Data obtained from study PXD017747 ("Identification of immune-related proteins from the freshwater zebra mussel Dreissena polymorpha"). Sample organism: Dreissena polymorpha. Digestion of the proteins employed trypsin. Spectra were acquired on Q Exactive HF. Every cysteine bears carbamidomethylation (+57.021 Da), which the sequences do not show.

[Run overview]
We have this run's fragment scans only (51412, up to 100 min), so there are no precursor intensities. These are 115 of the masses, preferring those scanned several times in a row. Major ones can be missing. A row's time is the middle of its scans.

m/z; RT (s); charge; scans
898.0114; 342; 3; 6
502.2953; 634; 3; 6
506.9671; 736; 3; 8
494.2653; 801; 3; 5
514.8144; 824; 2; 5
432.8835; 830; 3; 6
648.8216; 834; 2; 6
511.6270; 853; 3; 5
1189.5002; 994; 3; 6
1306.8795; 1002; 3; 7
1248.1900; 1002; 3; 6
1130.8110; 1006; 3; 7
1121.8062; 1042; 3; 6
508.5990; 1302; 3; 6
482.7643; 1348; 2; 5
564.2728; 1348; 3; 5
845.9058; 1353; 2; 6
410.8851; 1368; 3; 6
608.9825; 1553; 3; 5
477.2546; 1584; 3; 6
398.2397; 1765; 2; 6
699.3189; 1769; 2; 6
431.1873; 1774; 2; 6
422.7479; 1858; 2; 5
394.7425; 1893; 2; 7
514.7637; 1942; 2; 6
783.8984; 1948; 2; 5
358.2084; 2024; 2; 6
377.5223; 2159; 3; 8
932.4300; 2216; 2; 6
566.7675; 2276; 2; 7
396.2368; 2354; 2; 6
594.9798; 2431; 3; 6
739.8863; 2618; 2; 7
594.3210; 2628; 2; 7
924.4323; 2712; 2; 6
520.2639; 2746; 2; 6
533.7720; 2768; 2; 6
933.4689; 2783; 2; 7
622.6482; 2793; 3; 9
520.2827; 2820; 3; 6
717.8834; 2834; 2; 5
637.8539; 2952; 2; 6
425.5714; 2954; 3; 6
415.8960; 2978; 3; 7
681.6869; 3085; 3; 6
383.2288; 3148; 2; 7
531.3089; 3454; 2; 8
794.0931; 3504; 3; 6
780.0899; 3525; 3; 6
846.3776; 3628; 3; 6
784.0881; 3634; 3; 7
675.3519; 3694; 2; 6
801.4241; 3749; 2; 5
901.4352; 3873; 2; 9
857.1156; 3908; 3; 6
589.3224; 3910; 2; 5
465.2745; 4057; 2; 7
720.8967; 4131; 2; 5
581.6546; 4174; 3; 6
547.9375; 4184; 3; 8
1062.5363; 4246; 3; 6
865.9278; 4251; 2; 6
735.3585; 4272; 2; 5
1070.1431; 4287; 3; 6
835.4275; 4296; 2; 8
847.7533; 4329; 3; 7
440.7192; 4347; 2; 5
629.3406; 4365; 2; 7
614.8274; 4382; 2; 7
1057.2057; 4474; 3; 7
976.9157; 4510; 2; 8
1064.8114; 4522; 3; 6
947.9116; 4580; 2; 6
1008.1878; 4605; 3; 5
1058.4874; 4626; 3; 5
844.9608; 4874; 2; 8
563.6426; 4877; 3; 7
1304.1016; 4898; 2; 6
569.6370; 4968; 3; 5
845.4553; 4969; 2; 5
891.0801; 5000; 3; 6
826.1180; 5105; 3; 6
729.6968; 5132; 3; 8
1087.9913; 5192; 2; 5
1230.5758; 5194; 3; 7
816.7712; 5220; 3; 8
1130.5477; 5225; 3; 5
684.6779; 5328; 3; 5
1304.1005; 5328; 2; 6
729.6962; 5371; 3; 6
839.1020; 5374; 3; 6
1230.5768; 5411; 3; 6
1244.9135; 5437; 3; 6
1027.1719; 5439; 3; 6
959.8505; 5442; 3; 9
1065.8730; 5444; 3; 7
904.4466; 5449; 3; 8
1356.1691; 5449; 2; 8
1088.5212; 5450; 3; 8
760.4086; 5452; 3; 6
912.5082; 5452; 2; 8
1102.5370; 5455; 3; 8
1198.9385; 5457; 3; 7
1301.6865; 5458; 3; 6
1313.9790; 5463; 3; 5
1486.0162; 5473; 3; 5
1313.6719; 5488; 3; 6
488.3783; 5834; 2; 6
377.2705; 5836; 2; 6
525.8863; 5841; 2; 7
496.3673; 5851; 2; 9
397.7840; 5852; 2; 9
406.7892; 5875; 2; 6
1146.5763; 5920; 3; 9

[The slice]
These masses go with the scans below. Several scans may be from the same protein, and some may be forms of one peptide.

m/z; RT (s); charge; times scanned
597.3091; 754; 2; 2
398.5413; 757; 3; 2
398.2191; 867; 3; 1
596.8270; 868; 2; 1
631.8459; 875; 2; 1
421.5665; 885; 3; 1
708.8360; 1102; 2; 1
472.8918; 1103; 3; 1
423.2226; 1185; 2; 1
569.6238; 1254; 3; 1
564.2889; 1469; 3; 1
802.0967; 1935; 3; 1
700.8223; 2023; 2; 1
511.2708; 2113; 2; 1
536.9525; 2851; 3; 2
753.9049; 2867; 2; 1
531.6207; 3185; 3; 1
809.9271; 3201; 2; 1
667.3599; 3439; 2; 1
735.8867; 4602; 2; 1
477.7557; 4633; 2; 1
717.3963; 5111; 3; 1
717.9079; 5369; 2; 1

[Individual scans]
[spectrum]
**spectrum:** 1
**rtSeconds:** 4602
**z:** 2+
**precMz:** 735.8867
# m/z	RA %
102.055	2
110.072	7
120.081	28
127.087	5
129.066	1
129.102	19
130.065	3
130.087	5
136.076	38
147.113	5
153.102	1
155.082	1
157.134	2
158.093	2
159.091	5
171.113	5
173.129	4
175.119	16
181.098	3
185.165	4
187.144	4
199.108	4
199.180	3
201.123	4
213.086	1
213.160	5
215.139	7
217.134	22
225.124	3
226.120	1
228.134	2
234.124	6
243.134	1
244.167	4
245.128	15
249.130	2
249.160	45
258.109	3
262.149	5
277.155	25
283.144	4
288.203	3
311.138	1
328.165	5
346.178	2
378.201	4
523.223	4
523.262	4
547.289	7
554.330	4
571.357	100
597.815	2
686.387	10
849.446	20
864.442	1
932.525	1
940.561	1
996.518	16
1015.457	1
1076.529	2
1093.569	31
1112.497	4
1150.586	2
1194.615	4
Putative peptide: YLTPFYDPSVLR
How sure: 99%
Fragment annotation: 175.119 (y1+), 288.203 (y2+), 571.357 (y5+), 686.387 (y6+), 849.446 (y7+), 996.518 (y8+), 1093.569 (y9+), 547.289 (y9++), 1194.615 (y10+), 597.815 (y10++), 277.155 (b2+), 378.201 (b3+), 158.093 (y1-NH3+), 554.330 (y5-NH3+), 249.160 (a2+), 171.113 (internal-TP-CO), 181.098 (internal-TP-H2O), 185.165 (internal-VL-CO), 187.144 (internal-LT-CO), 199.108 (internal-TP), 213.086 (internal-DP), 213.160 (internal-VL), 215.139 (internal-LT), 217.134 (internal-PF-CO), 245.128 (internal-PF), 283.144 (internal-FY-CO), 311.138 (internal-FY), 328.165 (internal-TPF-H2O), 346.178 (internal-TPF), 523.223 (internal-PFYD), 120.081 (imm. F), 136.076 (imm. Y)

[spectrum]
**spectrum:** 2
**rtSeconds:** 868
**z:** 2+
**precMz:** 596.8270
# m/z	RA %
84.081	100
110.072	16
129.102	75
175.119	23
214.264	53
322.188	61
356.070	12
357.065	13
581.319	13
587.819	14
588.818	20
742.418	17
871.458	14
Putative peptide: KTIQRDEFR
How sure: 90%
Fragment annotation: 175.119 (y1+), 322.188 (y2+), 742.418 (b6+), 871.458 (b7+), 587.819 (precursor-H2O++), 84.081 (imm. K-NH3)

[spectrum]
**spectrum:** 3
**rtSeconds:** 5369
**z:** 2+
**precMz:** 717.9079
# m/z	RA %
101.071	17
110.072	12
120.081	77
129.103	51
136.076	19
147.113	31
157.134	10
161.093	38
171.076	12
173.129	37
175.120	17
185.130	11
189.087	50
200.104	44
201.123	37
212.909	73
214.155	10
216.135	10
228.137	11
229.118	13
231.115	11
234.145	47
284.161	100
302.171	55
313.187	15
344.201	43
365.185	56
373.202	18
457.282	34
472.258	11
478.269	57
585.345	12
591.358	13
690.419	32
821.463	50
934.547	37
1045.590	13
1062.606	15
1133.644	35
Putative peptide: TSLAQLMVILMSK
How sure: 99%
Fragment annotation: 147.113 (y1+), 234.145 (y2+), 365.185 (y3+), 478.269 (y4+), 591.358 (y5+), 690.419 (y6+), 821.463 (y7+), 934.547 (y8+), 1062.606 (y9+), 1133.644 (y10+), 189.087 (b2+), 302.171 (b3+), 129.103 (y1-H2O+), 216.135 (y2-H2O+), 171.076 (b2-H2O+), 284.161 (b3-H2O+), 161.093 (a2+), 157.134 (internal-LA-CO), 173.129 (internal-SL-CO), 185.130 (internal-LA), 200.104 (internal-AQ), 201.123 (internal-SL), 231.115 (internal-MV), 313.187 (internal-LAQ), 344.201 (internal-LMV), 457.282 (internal-LMVI), 472.258 (internal-QLMV), 101.071 (imm. Q)

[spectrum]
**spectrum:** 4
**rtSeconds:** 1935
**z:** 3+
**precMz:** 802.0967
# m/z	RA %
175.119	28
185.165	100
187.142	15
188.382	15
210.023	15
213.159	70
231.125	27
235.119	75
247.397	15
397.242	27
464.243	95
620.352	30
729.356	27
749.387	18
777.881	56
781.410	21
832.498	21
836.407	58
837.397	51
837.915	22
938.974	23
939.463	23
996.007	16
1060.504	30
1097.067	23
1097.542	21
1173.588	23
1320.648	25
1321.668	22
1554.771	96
Putative peptide: LVTTIGKHPHFISHSVADTSTR
How sure: 99%
Fragment annotation: 175.119 (y1+), 464.243 (y4+), 749.387 (y7+), 836.407 (y8+), 1060.504 (y10+), 1173.588 (y11+), 1320.648 (y12+), 729.356 (y13++), 1554.771 (y14+), 777.881 (y14++), 938.974 (y17++), 213.159 (b2+), 837.397 (y15-H2O++), 837.915 (y15-NH3++), 397.242 (b4-H2O+), 832.498 (b8-H2O+), 185.165 (a2+), 235.119 (internal-HP)

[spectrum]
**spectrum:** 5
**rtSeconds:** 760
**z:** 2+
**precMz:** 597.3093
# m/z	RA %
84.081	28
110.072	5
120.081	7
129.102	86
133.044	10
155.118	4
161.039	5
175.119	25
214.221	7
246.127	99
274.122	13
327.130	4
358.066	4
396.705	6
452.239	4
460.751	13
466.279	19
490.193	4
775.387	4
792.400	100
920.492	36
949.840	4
Putative peptide: CIKPNDYKR
How sure: 95%
Fragment annotation: 175.119 (y1+), 466.279 (y3+), 792.400 (y6+), 396.705 (y6++), 920.492 (y7+), 460.751 (y7++), 274.122 (b2+), 452.239 (y7-NH3++), 133.044 (a1+), 246.127 (a2+), 327.130 (internal-PND), 490.193 (internal-PNDY), 84.081 (imm. K-NH3)

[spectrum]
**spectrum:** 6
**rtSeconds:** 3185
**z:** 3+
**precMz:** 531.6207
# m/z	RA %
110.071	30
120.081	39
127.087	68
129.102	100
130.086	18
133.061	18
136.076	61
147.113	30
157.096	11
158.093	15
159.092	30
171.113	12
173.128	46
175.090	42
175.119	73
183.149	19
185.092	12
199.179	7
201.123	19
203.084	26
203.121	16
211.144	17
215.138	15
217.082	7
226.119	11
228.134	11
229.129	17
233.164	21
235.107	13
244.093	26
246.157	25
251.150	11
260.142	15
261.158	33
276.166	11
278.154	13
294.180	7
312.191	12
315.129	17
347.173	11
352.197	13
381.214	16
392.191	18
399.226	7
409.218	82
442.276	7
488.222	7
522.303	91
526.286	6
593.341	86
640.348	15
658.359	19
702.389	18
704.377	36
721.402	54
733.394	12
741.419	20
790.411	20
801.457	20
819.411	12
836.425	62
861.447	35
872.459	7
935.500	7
Putative peptide: MKSPLTVDQALYAR
How sure: 99%
Fragment annotation: 175.119 (y1+), 246.157 (y2+), 409.218 (y3+), 522.303 (y4+), 593.341 (y5+), 721.402 (y6+), 836.425 (y7+), 935.500 (y8+), 260.142 (b2+), 347.173 (b3+), 658.359 (b6+), 872.459 (b8+), 158.093 (y1-NH3+), 229.129 (y2-NH3+), 392.191 (y3-NH3+), 704.377 (y6-NH3+), 640.348 (b6-H2O+), 157.096 (internal-SP-CO), 173.128 (internal-TV-CO), 183.149 (internal-PL-CO), 185.092 (internal-SP), 201.123 (internal-TV), 211.144 (internal-PL), 215.138 (internal-LT), 235.107 (internal-YA), 244.093 (internal-DQ), 294.180 (internal-PLT-H2O), 312.191 (internal-PLT), 315.129 (internal-DQA), 399.226 (internal-SPLT), 526.286 (internal-PLTVD), 136.076 (imm. Y)

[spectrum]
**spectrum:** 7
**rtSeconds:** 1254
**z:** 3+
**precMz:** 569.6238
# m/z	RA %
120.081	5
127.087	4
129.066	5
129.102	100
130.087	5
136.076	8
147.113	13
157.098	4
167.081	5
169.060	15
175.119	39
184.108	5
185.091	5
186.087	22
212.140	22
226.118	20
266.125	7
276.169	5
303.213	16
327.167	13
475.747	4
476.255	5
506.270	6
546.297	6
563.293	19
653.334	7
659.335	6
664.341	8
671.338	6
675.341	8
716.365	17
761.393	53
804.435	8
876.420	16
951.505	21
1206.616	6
Putative peptide: M(+15.99)KPQTTKDPTGPFSR
How sure: 98%
Fragment annotation: 175.119 (y1+), 506.270 (y4+), 563.293 (y5+), 664.341 (y6+), 761.393 (y7+), 876.420 (y8+), 1206.616 (y11+), 716.365 (y13++), 212.140 (b2-CH4SO+), 327.167 (internal-PQT), 671.338 (internal-PQTTKD), 120.081 (imm. F)

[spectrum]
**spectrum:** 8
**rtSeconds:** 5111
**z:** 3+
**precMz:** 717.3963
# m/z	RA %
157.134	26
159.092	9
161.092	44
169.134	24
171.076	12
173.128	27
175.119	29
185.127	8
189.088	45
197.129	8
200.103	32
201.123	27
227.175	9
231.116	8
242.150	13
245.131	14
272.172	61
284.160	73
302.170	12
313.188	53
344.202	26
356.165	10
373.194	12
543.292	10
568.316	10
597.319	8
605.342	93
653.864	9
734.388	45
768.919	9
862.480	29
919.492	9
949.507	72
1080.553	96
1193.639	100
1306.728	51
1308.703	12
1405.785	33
Relative to scan 3, the neutral mass is about 715.37 Da heavier. Shared peaks include that scan's b2+ and b3+. Shifted by that mass: that scan's y1+ to 862.480 (y7+ here), y2+ to 949.507 (y8+ here), y3+ to 1080.553 (y9+ here), y4+ to 1193.639 (y10+ here), y5+ to 1306.728 (y11+ here).
Putative peptide: TSLAQLMVILMSKEPAYVR
How sure: 99%
Fragment annotation: 175.119 (y1+), 605.342 (y5+), 734.388 (y6+), 862.480 (y7+), 949.507 (y8+), 1080.553 (y9+), 1193.639 (y10+), 597.319 (y10++), 1306.728 (y11+), 653.864 (y11++), 1405.785 (y12+), 768.919 (y13++), 189.088 (b2+), 302.170 (b3+), 171.076 (b2-H2O+), 284.160 (b3-H2O+), 161.092 (a2+), 157.134 (internal-LA-CO), 173.128 (internal-SL-CO), 185.127 (internal-LA), 200.103 (internal-AQ), 201.123 (internal-SL), 227.175 (internal-IL), 231.116 (internal-MV), 242.150 (internal-QL), 245.131 (internal-LM), 313.188 (internal-LAQ), 344.202 (internal-LMV), 373.194 (internal-QLM)

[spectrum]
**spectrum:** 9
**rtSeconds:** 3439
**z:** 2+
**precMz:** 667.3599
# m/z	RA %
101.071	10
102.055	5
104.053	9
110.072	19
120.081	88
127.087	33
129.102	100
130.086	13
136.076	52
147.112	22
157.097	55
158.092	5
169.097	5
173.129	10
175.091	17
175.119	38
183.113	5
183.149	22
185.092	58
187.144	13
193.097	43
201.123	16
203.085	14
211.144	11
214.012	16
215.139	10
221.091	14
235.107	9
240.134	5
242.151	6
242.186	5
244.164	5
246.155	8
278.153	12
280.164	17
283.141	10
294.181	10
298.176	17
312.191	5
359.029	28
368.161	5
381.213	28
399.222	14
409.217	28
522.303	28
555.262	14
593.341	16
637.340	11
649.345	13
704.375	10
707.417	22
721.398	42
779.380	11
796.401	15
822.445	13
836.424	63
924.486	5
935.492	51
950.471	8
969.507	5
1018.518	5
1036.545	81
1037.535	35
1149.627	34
Against scan 6, this peptide measures about 259.14 Da lighter. The peaks in common include scan 6's y1+, y2+, y3+, y4+, y5+, y6+, y7+ and y8+. Moved by the same mass: that scan's b6+ to 399.222 (b4+ here).
Putative peptide: SPLTVDQALYAR
How sure: 99%
Fragment annotation: 175.119 (y1+), 246.155 (y2+), 409.217 (y3+), 522.303 (y4+), 593.341 (y5+), 721.398 (y6+), 836.424 (y7+), 935.492 (y8+), 1036.545 (y9+), 1149.627 (y10+), 185.092 (b2+), 298.176 (b3+), 399.222 (b4+), 158.092 (y1-NH3+), 704.375 (y6-NH3+), 280.164 (b3-H2O+), 381.213 (b4-H2O+), 157.097 (a2+), 173.129 (internal-TV-CO), 183.113 (internal-TV-H2O), 183.149 (internal-PL-CO), 187.144 (internal-LT-CO), 201.123 (internal-TV), 211.144 (internal-PL), 215.139 (internal-LT), 235.107 (internal-YA), 294.181 (internal-PLT-H2O), 312.191 (internal-PLT), 101.071 (imm. Q), 136.076 (imm. Y)

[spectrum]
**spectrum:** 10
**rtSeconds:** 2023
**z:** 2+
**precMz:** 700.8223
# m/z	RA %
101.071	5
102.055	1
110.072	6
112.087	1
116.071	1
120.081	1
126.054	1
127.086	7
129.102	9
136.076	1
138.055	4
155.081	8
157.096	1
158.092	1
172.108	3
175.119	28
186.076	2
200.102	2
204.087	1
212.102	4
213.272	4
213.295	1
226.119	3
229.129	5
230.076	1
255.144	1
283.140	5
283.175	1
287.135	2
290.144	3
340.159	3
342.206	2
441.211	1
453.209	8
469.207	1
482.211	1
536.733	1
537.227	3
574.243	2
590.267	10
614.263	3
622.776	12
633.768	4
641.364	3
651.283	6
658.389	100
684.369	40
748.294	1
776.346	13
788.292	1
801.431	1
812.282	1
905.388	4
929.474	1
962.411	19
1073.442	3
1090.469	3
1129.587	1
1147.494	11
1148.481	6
Putative peptide: VGPGQGEWHYDR
How sure: 99%
Fragment annotation: 175.119 (y1+), 290.144 (y2+), 453.209 (y3+), 590.267 (y4+), 776.346 (y5+), 905.388 (y6+), 962.411 (y7+), 1090.469 (y8+), 1147.494 (y9+), 574.243 (y9++), 622.776 (y10++), 651.283 (y11++), 157.096 (b2+), 158.092 (y1-NH3+), 1073.442 (y8-NH3+), 536.733 (y8-H2O++), 537.227 (y8-NH3++), 614.263 (y10-NH3++), 129.102 (a2+), 212.102 (internal-GPG), 283.140 (internal-PGQ), 340.159 (internal-GPGQ), 469.207 (internal-PGQGE), 101.071 (imm. Q), 102.055 (imm. E), 110.072 (imm. H), 112.087 (imm. R-NH3), 136.076 (imm. Y)

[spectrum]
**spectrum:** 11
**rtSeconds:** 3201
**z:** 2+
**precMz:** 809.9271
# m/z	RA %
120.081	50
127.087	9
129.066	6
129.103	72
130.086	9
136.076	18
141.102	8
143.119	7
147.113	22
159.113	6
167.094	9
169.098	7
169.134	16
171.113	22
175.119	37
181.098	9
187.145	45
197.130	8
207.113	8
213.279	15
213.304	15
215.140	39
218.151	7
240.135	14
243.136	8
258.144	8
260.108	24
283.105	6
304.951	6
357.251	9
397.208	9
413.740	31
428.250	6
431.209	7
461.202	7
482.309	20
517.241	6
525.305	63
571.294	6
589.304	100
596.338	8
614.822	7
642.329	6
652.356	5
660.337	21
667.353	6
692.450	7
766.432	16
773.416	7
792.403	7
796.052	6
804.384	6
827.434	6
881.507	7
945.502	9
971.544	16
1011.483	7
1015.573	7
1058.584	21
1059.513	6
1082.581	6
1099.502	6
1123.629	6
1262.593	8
Putative peptide: LEGGGFSGVAK(+43.01)SEPLK
How sure: 35%
Fragment annotation: 147.113 (y1+), 357.251 (y3+), 971.544 (y9+), 1058.584 (y10+), 243.136 (b2+), 804.384 (b9+), 1262.593 (b13+), 129.103 (y1-H2O+), 130.086 (y1-NH3+), 215.140 (a2+), 120.081 (imm. F)

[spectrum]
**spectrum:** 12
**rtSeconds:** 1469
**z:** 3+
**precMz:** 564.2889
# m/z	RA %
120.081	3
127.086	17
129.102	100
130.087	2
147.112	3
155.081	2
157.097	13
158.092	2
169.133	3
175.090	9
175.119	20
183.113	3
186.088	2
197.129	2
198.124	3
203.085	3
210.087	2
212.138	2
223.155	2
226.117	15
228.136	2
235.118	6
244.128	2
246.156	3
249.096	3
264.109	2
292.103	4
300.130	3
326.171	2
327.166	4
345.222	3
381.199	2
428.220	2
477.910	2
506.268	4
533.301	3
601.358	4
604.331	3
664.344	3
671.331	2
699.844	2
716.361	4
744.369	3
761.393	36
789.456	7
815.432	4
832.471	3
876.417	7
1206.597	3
Relative to scan 7, the neutral mass is about 16.00 Da lighter. The peaks in common include that scan's y1+, y4+, y6+, y7+, y8+, y11+ and y13++.
Putative peptide: MKPQTTKDPTGPFSR
How sure: 99%
Fragment annotation: 175.119 (y1+), 506.268 (y4+), 664.344 (y6+), 761.393 (y7+), 381.199 (y7++), 876.417 (y8+), 1206.597 (y11+), 716.361 (y13++), 477.910 (y13+++), 815.432 (b7+), 158.092 (y1-NH3+), 744.369 (y7-NH3+), 327.166 (internal-PQT), 671.331 (internal-PQTTKD), 120.081 (imm. F)

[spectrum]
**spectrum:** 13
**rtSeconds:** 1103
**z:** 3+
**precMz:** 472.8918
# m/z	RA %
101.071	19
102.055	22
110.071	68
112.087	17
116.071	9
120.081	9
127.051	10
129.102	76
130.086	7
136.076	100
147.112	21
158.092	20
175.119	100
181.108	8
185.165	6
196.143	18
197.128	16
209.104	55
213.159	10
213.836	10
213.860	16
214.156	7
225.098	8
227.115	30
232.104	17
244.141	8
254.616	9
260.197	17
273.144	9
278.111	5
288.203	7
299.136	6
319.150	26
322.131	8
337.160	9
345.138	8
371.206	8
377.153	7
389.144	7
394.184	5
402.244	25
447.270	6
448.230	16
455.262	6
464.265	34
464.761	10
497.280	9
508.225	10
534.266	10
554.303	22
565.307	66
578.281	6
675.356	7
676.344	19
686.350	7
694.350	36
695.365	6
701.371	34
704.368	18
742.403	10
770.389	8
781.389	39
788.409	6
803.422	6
Putative peptide: HAQGNQSEYNLR
How sure: 99%
Fragment annotation: 175.119 (y1+), 288.203 (y2+), 402.244 (y3+), 565.307 (y4+), 694.350 (y5+), 781.389 (y6+), 209.104 (b2+), 337.160 (b3+), 394.184 (b4+), 508.225 (b5+), 254.616 (b5++), 158.092 (y1-NH3+), 676.344 (y5-H2O+), 319.150 (b3-H2O+), 377.153 (b4-NH3+), 181.108 (a2+), 278.111 (internal-YN), 345.138 (internal-QSE), 101.071 (imm. Q), 102.055 (imm. E), 110.071 (imm. H), 112.087 (imm. R-NH3), 136.076 (imm. Y)

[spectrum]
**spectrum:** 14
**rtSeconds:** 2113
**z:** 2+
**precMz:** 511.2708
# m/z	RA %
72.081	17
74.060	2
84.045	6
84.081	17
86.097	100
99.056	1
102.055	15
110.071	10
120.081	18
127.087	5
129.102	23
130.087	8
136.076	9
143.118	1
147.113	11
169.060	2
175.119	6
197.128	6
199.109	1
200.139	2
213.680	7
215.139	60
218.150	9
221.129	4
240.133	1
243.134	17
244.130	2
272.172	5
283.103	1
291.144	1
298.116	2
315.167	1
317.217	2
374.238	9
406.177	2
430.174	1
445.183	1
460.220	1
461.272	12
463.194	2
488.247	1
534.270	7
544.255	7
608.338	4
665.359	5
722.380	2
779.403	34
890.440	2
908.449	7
Putative peptide: LEGGGFSGVAK
How sure: 99%
Fragment annotation: 147.113 (y1+), 218.150 (y2+), 317.217 (y3+), 374.238 (y4+), 461.272 (y5+), 608.338 (y6+), 665.359 (y7+), 722.380 (y8+), 779.403 (y9+), 908.449 (y10+), 243.134 (b2+), 129.102 (y1-H2O+), 130.087 (y1-NH3+), 200.139 (y2-H2O+), 890.440 (y10-H2O+), 215.139 (a2+), 244.130 (internal-SGV), 315.167 (internal-SGVA), 72.081 (imm. V), 84.045 (imm. E-H2O), 84.081 (imm. K-NH3), 86.097 (imm. L/I), 102.055 (imm. E), 120.081 (imm. F)

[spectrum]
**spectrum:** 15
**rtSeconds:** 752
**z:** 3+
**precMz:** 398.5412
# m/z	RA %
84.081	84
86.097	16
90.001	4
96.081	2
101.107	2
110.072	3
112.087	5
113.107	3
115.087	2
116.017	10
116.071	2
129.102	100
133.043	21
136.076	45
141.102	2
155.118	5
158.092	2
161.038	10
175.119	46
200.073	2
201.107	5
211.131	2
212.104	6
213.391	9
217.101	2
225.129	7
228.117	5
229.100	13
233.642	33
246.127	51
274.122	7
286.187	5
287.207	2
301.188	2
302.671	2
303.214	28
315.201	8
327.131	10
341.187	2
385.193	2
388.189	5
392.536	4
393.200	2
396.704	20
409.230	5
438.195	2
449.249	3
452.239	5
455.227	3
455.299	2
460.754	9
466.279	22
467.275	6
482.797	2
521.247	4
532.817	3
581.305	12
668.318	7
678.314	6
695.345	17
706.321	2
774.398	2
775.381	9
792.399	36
The same neutral mass as scan 5, at another charge and at about the same time. The peaks in common include that scan's b2+, y1+, y3+, y6+, y6++ and y7++.
Putative peptide: CIKPNDYKR
How sure: 99%
Fragment annotation: 175.119 (y1+), 303.214 (y2+), 466.279 (y3+), 233.642 (y3++), 581.305 (y4+), 695.345 (y5+), 792.399 (y6+), 396.704 (y6++), 460.754 (y7++), 274.122 (b2+), 158.092 (y1-NH3+), 286.187 (y2-NH3+), 449.249 (y3-NH3+), 225.129 (y3-NH3++), 678.314 (y5-NH3+), 775.381 (y6-NH3+), 388.189 (y6-NH3++), 452.239 (y7-NH3++), 385.193 (b3-NH3+), 133.043 (a1+), 246.127 (a2+), 392.536 (precursor-H2O+++), 212.104 (internal-PN), 327.131 (internal-PND), 455.227 (internal-KPND), 84.081 (imm. K-NH3), 86.097 (imm. L/I), 101.107 (imm. K), 112.087 (imm. R-NH3), 136.076 (imm. Y)

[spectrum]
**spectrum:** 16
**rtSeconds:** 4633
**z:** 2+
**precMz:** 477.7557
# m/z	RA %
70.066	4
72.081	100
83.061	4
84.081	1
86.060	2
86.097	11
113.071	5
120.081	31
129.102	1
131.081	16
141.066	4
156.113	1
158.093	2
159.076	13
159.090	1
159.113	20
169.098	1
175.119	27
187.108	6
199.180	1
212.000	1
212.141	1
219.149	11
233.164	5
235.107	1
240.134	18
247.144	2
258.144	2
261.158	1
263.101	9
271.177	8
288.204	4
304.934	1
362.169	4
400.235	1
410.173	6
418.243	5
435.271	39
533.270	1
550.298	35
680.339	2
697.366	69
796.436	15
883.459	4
Putative peptide: ASVFDFIR
How sure: 99%
Fragment annotation: 175.119 (y1+), 288.204 (y2+), 435.271 (y3+), 550.298 (y4+), 697.366 (y5+), 796.436 (y6+), 883.459 (y7+), 159.076 (b2+), 258.144 (b3+), 158.093 (y1-NH3+), 271.177 (y2-NH3+), 418.243 (y3-NH3+), 533.270 (y4-NH3+), 680.339 (y5-NH3+), 141.066 (b2-H2O+), 240.134 (b3-H2O+), 131.081 (a2+), 159.113 (internal-SV-CO), 169.098 (internal-SV-H2O), 187.108 (internal-SV), 219.149 (internal-VF-CO), 233.164 (internal-FI-CO), 235.107 (internal-FD-CO), 247.144 (internal-VF), 261.158 (internal-FI), 263.101 (internal-FD), 362.169 (internal-VFD), 410.173 (internal-FDF), 72.081 (imm. V), 86.097 (imm. L/I), 120.081 (imm. F)

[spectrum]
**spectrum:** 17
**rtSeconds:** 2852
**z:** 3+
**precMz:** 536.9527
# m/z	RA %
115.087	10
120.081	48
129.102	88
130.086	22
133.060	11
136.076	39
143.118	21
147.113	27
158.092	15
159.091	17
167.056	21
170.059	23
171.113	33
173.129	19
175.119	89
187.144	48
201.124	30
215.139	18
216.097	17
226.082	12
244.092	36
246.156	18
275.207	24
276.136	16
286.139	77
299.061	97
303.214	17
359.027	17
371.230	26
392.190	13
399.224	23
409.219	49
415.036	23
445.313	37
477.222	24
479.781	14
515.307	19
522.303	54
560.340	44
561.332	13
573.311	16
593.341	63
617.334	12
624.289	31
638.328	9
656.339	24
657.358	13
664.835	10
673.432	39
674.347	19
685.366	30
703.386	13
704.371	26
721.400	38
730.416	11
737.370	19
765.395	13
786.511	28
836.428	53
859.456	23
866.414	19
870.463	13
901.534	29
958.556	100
Against scan 6, the neutral mass is about 16.00 Da heavier. Recurring here: that scan's y1+, y2+, y3+, y4+, y5+, y6+ and y7+. Shifted by that mass: scan 6's b2+ to 276.136.
Putative peptide: M(+15.99)KSPLTVDQALYAR
How sure: 99%
Fragment annotation: 175.119 (y1+), 246.156 (y2+), 409.219 (y3+), 522.303 (y4+), 593.341 (y5+), 721.400 (y6+), 836.428 (y7+), 276.136 (b2+), 573.311 (b5+), 158.092 (y1-NH3+), 392.190 (y3-NH3+), 704.371 (y6-NH3+), 656.339 (b6-H2O+), 136.076 (imm. Y)
Probable co-eluting peptide: IGDLIDGLKK (2+, m/z 536.32): 147.113 (y1+), 171.113 (b2+), 275.207 (y2+), 286.139 (b3+), 399.224 (b4+), 445.313 (y4+), 560.340 (y5+), 786.511 (y7+), 901.534 (y8+), 958.556 (y9+)

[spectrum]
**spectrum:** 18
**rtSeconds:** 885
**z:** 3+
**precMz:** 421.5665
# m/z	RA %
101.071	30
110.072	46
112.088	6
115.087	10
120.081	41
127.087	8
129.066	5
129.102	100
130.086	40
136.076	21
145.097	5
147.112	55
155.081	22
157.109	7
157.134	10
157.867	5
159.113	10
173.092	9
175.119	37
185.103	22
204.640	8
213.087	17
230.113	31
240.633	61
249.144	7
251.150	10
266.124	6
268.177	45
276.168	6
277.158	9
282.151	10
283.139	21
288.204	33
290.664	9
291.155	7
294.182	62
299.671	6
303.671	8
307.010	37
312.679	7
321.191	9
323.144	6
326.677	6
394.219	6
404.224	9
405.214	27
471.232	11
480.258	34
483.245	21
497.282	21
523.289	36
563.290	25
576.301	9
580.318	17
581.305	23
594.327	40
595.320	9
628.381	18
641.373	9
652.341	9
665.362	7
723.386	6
Putative peptide: KRPDTAATQFK
How sure: 99%
Fragment annotation: 147.112 (y1+), 294.182 (y2+), 523.289 (y4+), 594.327 (y5+), 665.362 (y6+), 497.282 (b4+), 249.144 (b4++), 299.671 (b5++), 129.102 (y1-H2O+), 130.086 (y1-NH3+), 277.158 (y2-NH3+), 405.214 (y3-NH3+), 268.177 (b2-NH3+), 480.258 (b4-NH3+), 240.633 (b4-NH3++), 580.318 (b5-H2O+), 581.305 (b5-NH3+), 290.664 (b5-H2O++), 291.155 (b5-NH3++), 652.341 (b6-NH3+), 326.677 (b6-NH3++), 723.386 (b7-NH3+), 145.097 (internal-TA-CO), 155.081 (internal-TA-H2O), 173.092 (internal-TA), 213.087 (internal-PD), 230.113 (internal-TQ), 101.071 (imm. Q), 112.088 (imm. R-NH3), 120.081 (imm. F)

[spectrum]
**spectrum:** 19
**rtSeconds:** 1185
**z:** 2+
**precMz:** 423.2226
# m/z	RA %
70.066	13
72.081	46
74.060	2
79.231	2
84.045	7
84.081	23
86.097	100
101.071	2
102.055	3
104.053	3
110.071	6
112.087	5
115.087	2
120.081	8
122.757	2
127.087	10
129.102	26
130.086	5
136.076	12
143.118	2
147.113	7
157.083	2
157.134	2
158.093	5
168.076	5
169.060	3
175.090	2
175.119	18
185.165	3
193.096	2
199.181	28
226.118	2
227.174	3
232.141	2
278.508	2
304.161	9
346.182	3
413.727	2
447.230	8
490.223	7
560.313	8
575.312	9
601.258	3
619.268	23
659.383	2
Putative peptide: LIEGEER
How sure: 90%
Fragment annotation: 175.119 (y1+), 304.161 (y2+), 490.223 (y4+), 619.268 (y5+), 227.174 (b2+), 158.093 (y1-NH3+), 601.258 (y5-H2O+), 199.181 (a2+), 84.045 (imm. E-H2O), 86.097 (imm. L/I), 102.055 (imm. E), 112.087 (imm. R-NH3)
Probable co-eluting peptide: QGVLTNGR (2+, m/z 422.74): 232.141 (y2+), 346.182 (y3+), 447.230 (y4+), 560.313 (y5+), 659.383 (y6+)

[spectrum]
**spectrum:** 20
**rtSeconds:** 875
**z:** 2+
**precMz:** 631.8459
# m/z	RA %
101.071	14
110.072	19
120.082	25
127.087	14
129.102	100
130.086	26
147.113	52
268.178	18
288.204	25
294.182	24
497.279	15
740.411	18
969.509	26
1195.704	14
The same neutral mass as scan 18, at another charge and at about the same time. The peaks in common include that scan's b4+, y1+ and y2+.
Putative peptide: KRPDTAATQFK
How sure: 90%
Fragment annotation: 147.113 (y1+), 294.182 (y2+), 497.279 (b4+), 740.411 (b7+), 969.509 (b9+), 129.102 (y1-H2O+), 130.086 (y1-NH3+), 268.178 (b2-NH3+), 101.071 (imm. Q), 120.082 (imm. F)

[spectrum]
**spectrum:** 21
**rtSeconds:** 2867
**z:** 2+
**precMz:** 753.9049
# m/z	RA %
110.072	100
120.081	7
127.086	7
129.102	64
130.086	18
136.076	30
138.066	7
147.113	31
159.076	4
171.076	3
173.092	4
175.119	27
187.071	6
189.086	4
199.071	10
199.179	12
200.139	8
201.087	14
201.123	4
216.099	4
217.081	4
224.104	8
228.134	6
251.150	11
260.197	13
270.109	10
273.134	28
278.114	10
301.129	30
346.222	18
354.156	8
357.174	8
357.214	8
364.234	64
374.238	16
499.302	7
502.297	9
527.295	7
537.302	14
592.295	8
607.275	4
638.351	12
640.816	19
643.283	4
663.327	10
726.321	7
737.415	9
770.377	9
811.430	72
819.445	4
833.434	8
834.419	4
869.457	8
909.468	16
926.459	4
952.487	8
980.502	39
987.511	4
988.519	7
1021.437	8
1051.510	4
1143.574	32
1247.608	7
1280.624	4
Putative peptide: LLHYAGDVTYNIK
How sure: 99%
Fragment annotation: 147.113 (y1+), 260.197 (y2+), 374.238 (y3+), 537.302 (y4+), 638.351 (y5+), 737.415 (y6+), 909.468 (y8+), 980.502 (y9+), 1143.574 (y10+), 1280.624 (y11+), 640.816 (y11++), 364.234 (b3+), 527.295 (b4+), 770.377 (b7+), 869.457 (b8+), 1247.608 (b11+), 129.102 (y1-H2O+), 130.086 (y1-NH3+), 357.214 (y3-NH3+), 346.222 (b3-H2O+), 952.487 (b9-H2O+), 199.179 (a2+), 499.302 (a4+), 200.139 (internal-NI-CO), 201.123 (internal-VT), 228.134 (internal-NI), 251.150 (internal-LH), 273.134 (internal-HY-CO), 278.114 (internal-YN), 301.129 (internal-HY), 110.072 (imm. H), 136.076 (imm. Y)

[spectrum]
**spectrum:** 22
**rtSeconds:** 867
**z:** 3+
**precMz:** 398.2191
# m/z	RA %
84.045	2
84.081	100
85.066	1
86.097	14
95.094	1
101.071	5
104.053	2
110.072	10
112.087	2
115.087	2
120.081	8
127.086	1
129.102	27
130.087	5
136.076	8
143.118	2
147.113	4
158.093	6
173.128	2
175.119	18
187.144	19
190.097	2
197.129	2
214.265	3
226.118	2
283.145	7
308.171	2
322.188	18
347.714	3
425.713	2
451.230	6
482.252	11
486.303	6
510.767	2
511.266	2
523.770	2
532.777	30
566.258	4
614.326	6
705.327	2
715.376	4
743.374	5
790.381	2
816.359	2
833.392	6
Putative peptide: KTIQRDEFR
How sure: 99%
Fragment annotation: 175.119 (y1+), 322.188 (y2+), 451.230 (y3+), 226.118 (y3++), 566.258 (y4+), 425.713 (y6++), 482.252 (y7++), 532.777 (y8++), 158.093 (y1-NH3+), 705.327 (y5-NH3+), 833.392 (y6-NH3+), 523.770 (y8-H2O++), 84.045 (imm. E-H2O), 84.081 (imm. K-NH3), 86.097 (imm. L/I), 101.071 (imm. Q), 112.087 (imm. R-NH3), 120.081 (imm. F)

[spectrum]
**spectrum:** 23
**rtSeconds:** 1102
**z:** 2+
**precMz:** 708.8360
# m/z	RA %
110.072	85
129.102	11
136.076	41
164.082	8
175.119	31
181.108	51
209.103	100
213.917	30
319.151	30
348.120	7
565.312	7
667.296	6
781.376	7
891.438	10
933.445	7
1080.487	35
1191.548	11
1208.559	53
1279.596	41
Same neutral mass as scan 13, at another charge and at about the same time. Shared peaks include scan 13's b2+, y1+, y4+ and y6+.
Putative peptide: HAQGNQSEYNLR
How sure: 99%
Fragment annotation: 175.119 (y1+), 565.312 (y4+), 781.376 (y6+), 1080.487 (y9+), 1208.559 (y10+), 1279.596 (y11+), 209.103 (b2+), 891.438 (y7-H2O+), 1191.548 (y10-NH3+), 319.151 (b3-H2O+), 181.108 (a2+), 110.072 (imm. H), 136.076 (imm. Y)

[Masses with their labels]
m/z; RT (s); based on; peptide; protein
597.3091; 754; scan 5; CIKPNDYKR; Uncharacterized protein (A0A9D4S3Y4)
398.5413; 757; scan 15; CIKPNDYKR; Uncharacterized protein (A0A9D4S3Y4)
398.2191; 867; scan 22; KTIQRDEFR; Uncharacterized protein (A0A9D4S3Y4)
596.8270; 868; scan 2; KTIQRDEFR; Uncharacterized protein (A0A9D4S3Y4)
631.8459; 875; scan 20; KRPDTAATQFK; Uncharacterized protein (A0A9D4S3Y4)
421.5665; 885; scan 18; KRPDTAATQFK; Uncharacterized protein (A0A9D4S3Y4)
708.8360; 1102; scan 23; HAQGNQSEYNLR; Transmembrane protein (A0A9D4MXW6)
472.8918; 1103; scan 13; HAQGNQSEYNLR; Transmembrane protein (A0A9D4MXW6)
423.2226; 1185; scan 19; LIEGEER; Proteasome subunit alpha type (A0A9D4HZ59)
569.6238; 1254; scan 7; M(+15.99)KPQTTKDPTGPFSR; Tropomodulin (A0A9D4LKB8)
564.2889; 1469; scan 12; MKPQTTKDPTGPFSR; Tropomodulin (A0A9D4LKB8)
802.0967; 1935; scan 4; LVTTIGKHPHFISHSVADTSTR; Uncharacterized protein (A0A9D4S3Y4)
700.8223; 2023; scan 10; VGPGQGEWHYDR; Ferritin (A0A9D4KAD2)
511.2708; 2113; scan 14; LEGGGFSGVAK; Tropomodulin (A0A9D4LKB8)
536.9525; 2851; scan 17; M(+15.99)KSPLTVDQALYAR; Uncharacterized protein (A0A9D4S3Y4)
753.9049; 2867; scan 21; LLHYAGDVTYNIK; Uncharacterized protein (A0A9D4S3Y4)
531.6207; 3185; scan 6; MKSPLTVDQALYAR; Uncharacterized protein (A0A9D4S3Y4)
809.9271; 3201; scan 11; LEGGGFSGVAK(+43.01)SEPLK (only a guess); Tropomodulin (A0A9D4LKB8), if the peptide is right
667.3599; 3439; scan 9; SPLTVDQALYAR; Uncharacterized protein (A0A9D4S3Y4)
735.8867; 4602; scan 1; YLTPFYDPSVLR; beta-mannosidase (A0A9D3YNA2)
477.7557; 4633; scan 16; ASVFDFIR; Transmembrane protein (A0A9D4MXW6)
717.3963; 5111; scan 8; TSLAQLMVILMSKEPAYVR; Uncharacterized protein (A0A9D4S3Y4)
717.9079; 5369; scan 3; TSLAQLMVILMSK; Uncharacterized protein (A0A9D4S3Y4)

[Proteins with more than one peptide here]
- Scans 2, 3, 4, 5, 6, 8, 9, 15, 17, 18, 20, 21 and 22: 9 peptides of Uncharacterized protein (DPMN_013757, A0A9D4S3Y4). These scans cover residues 1-14, 144-187 and 226-264 of its 706 residues.
- Scans 7, 12 and 14: 2 peptides of Tropomodulin (DPMN_023044, A0A9D4LKB8). These scans cover residues 57-71 and 169-179 of its 364 residues. Scan 11 may belong here too.
- Scans 13, 16 and 23: 2 peptides of Transmembrane protein (DPMN_008341, A0A9D4MXW6). These scans cover residues 2-9 and 278-289 of its 293 residues.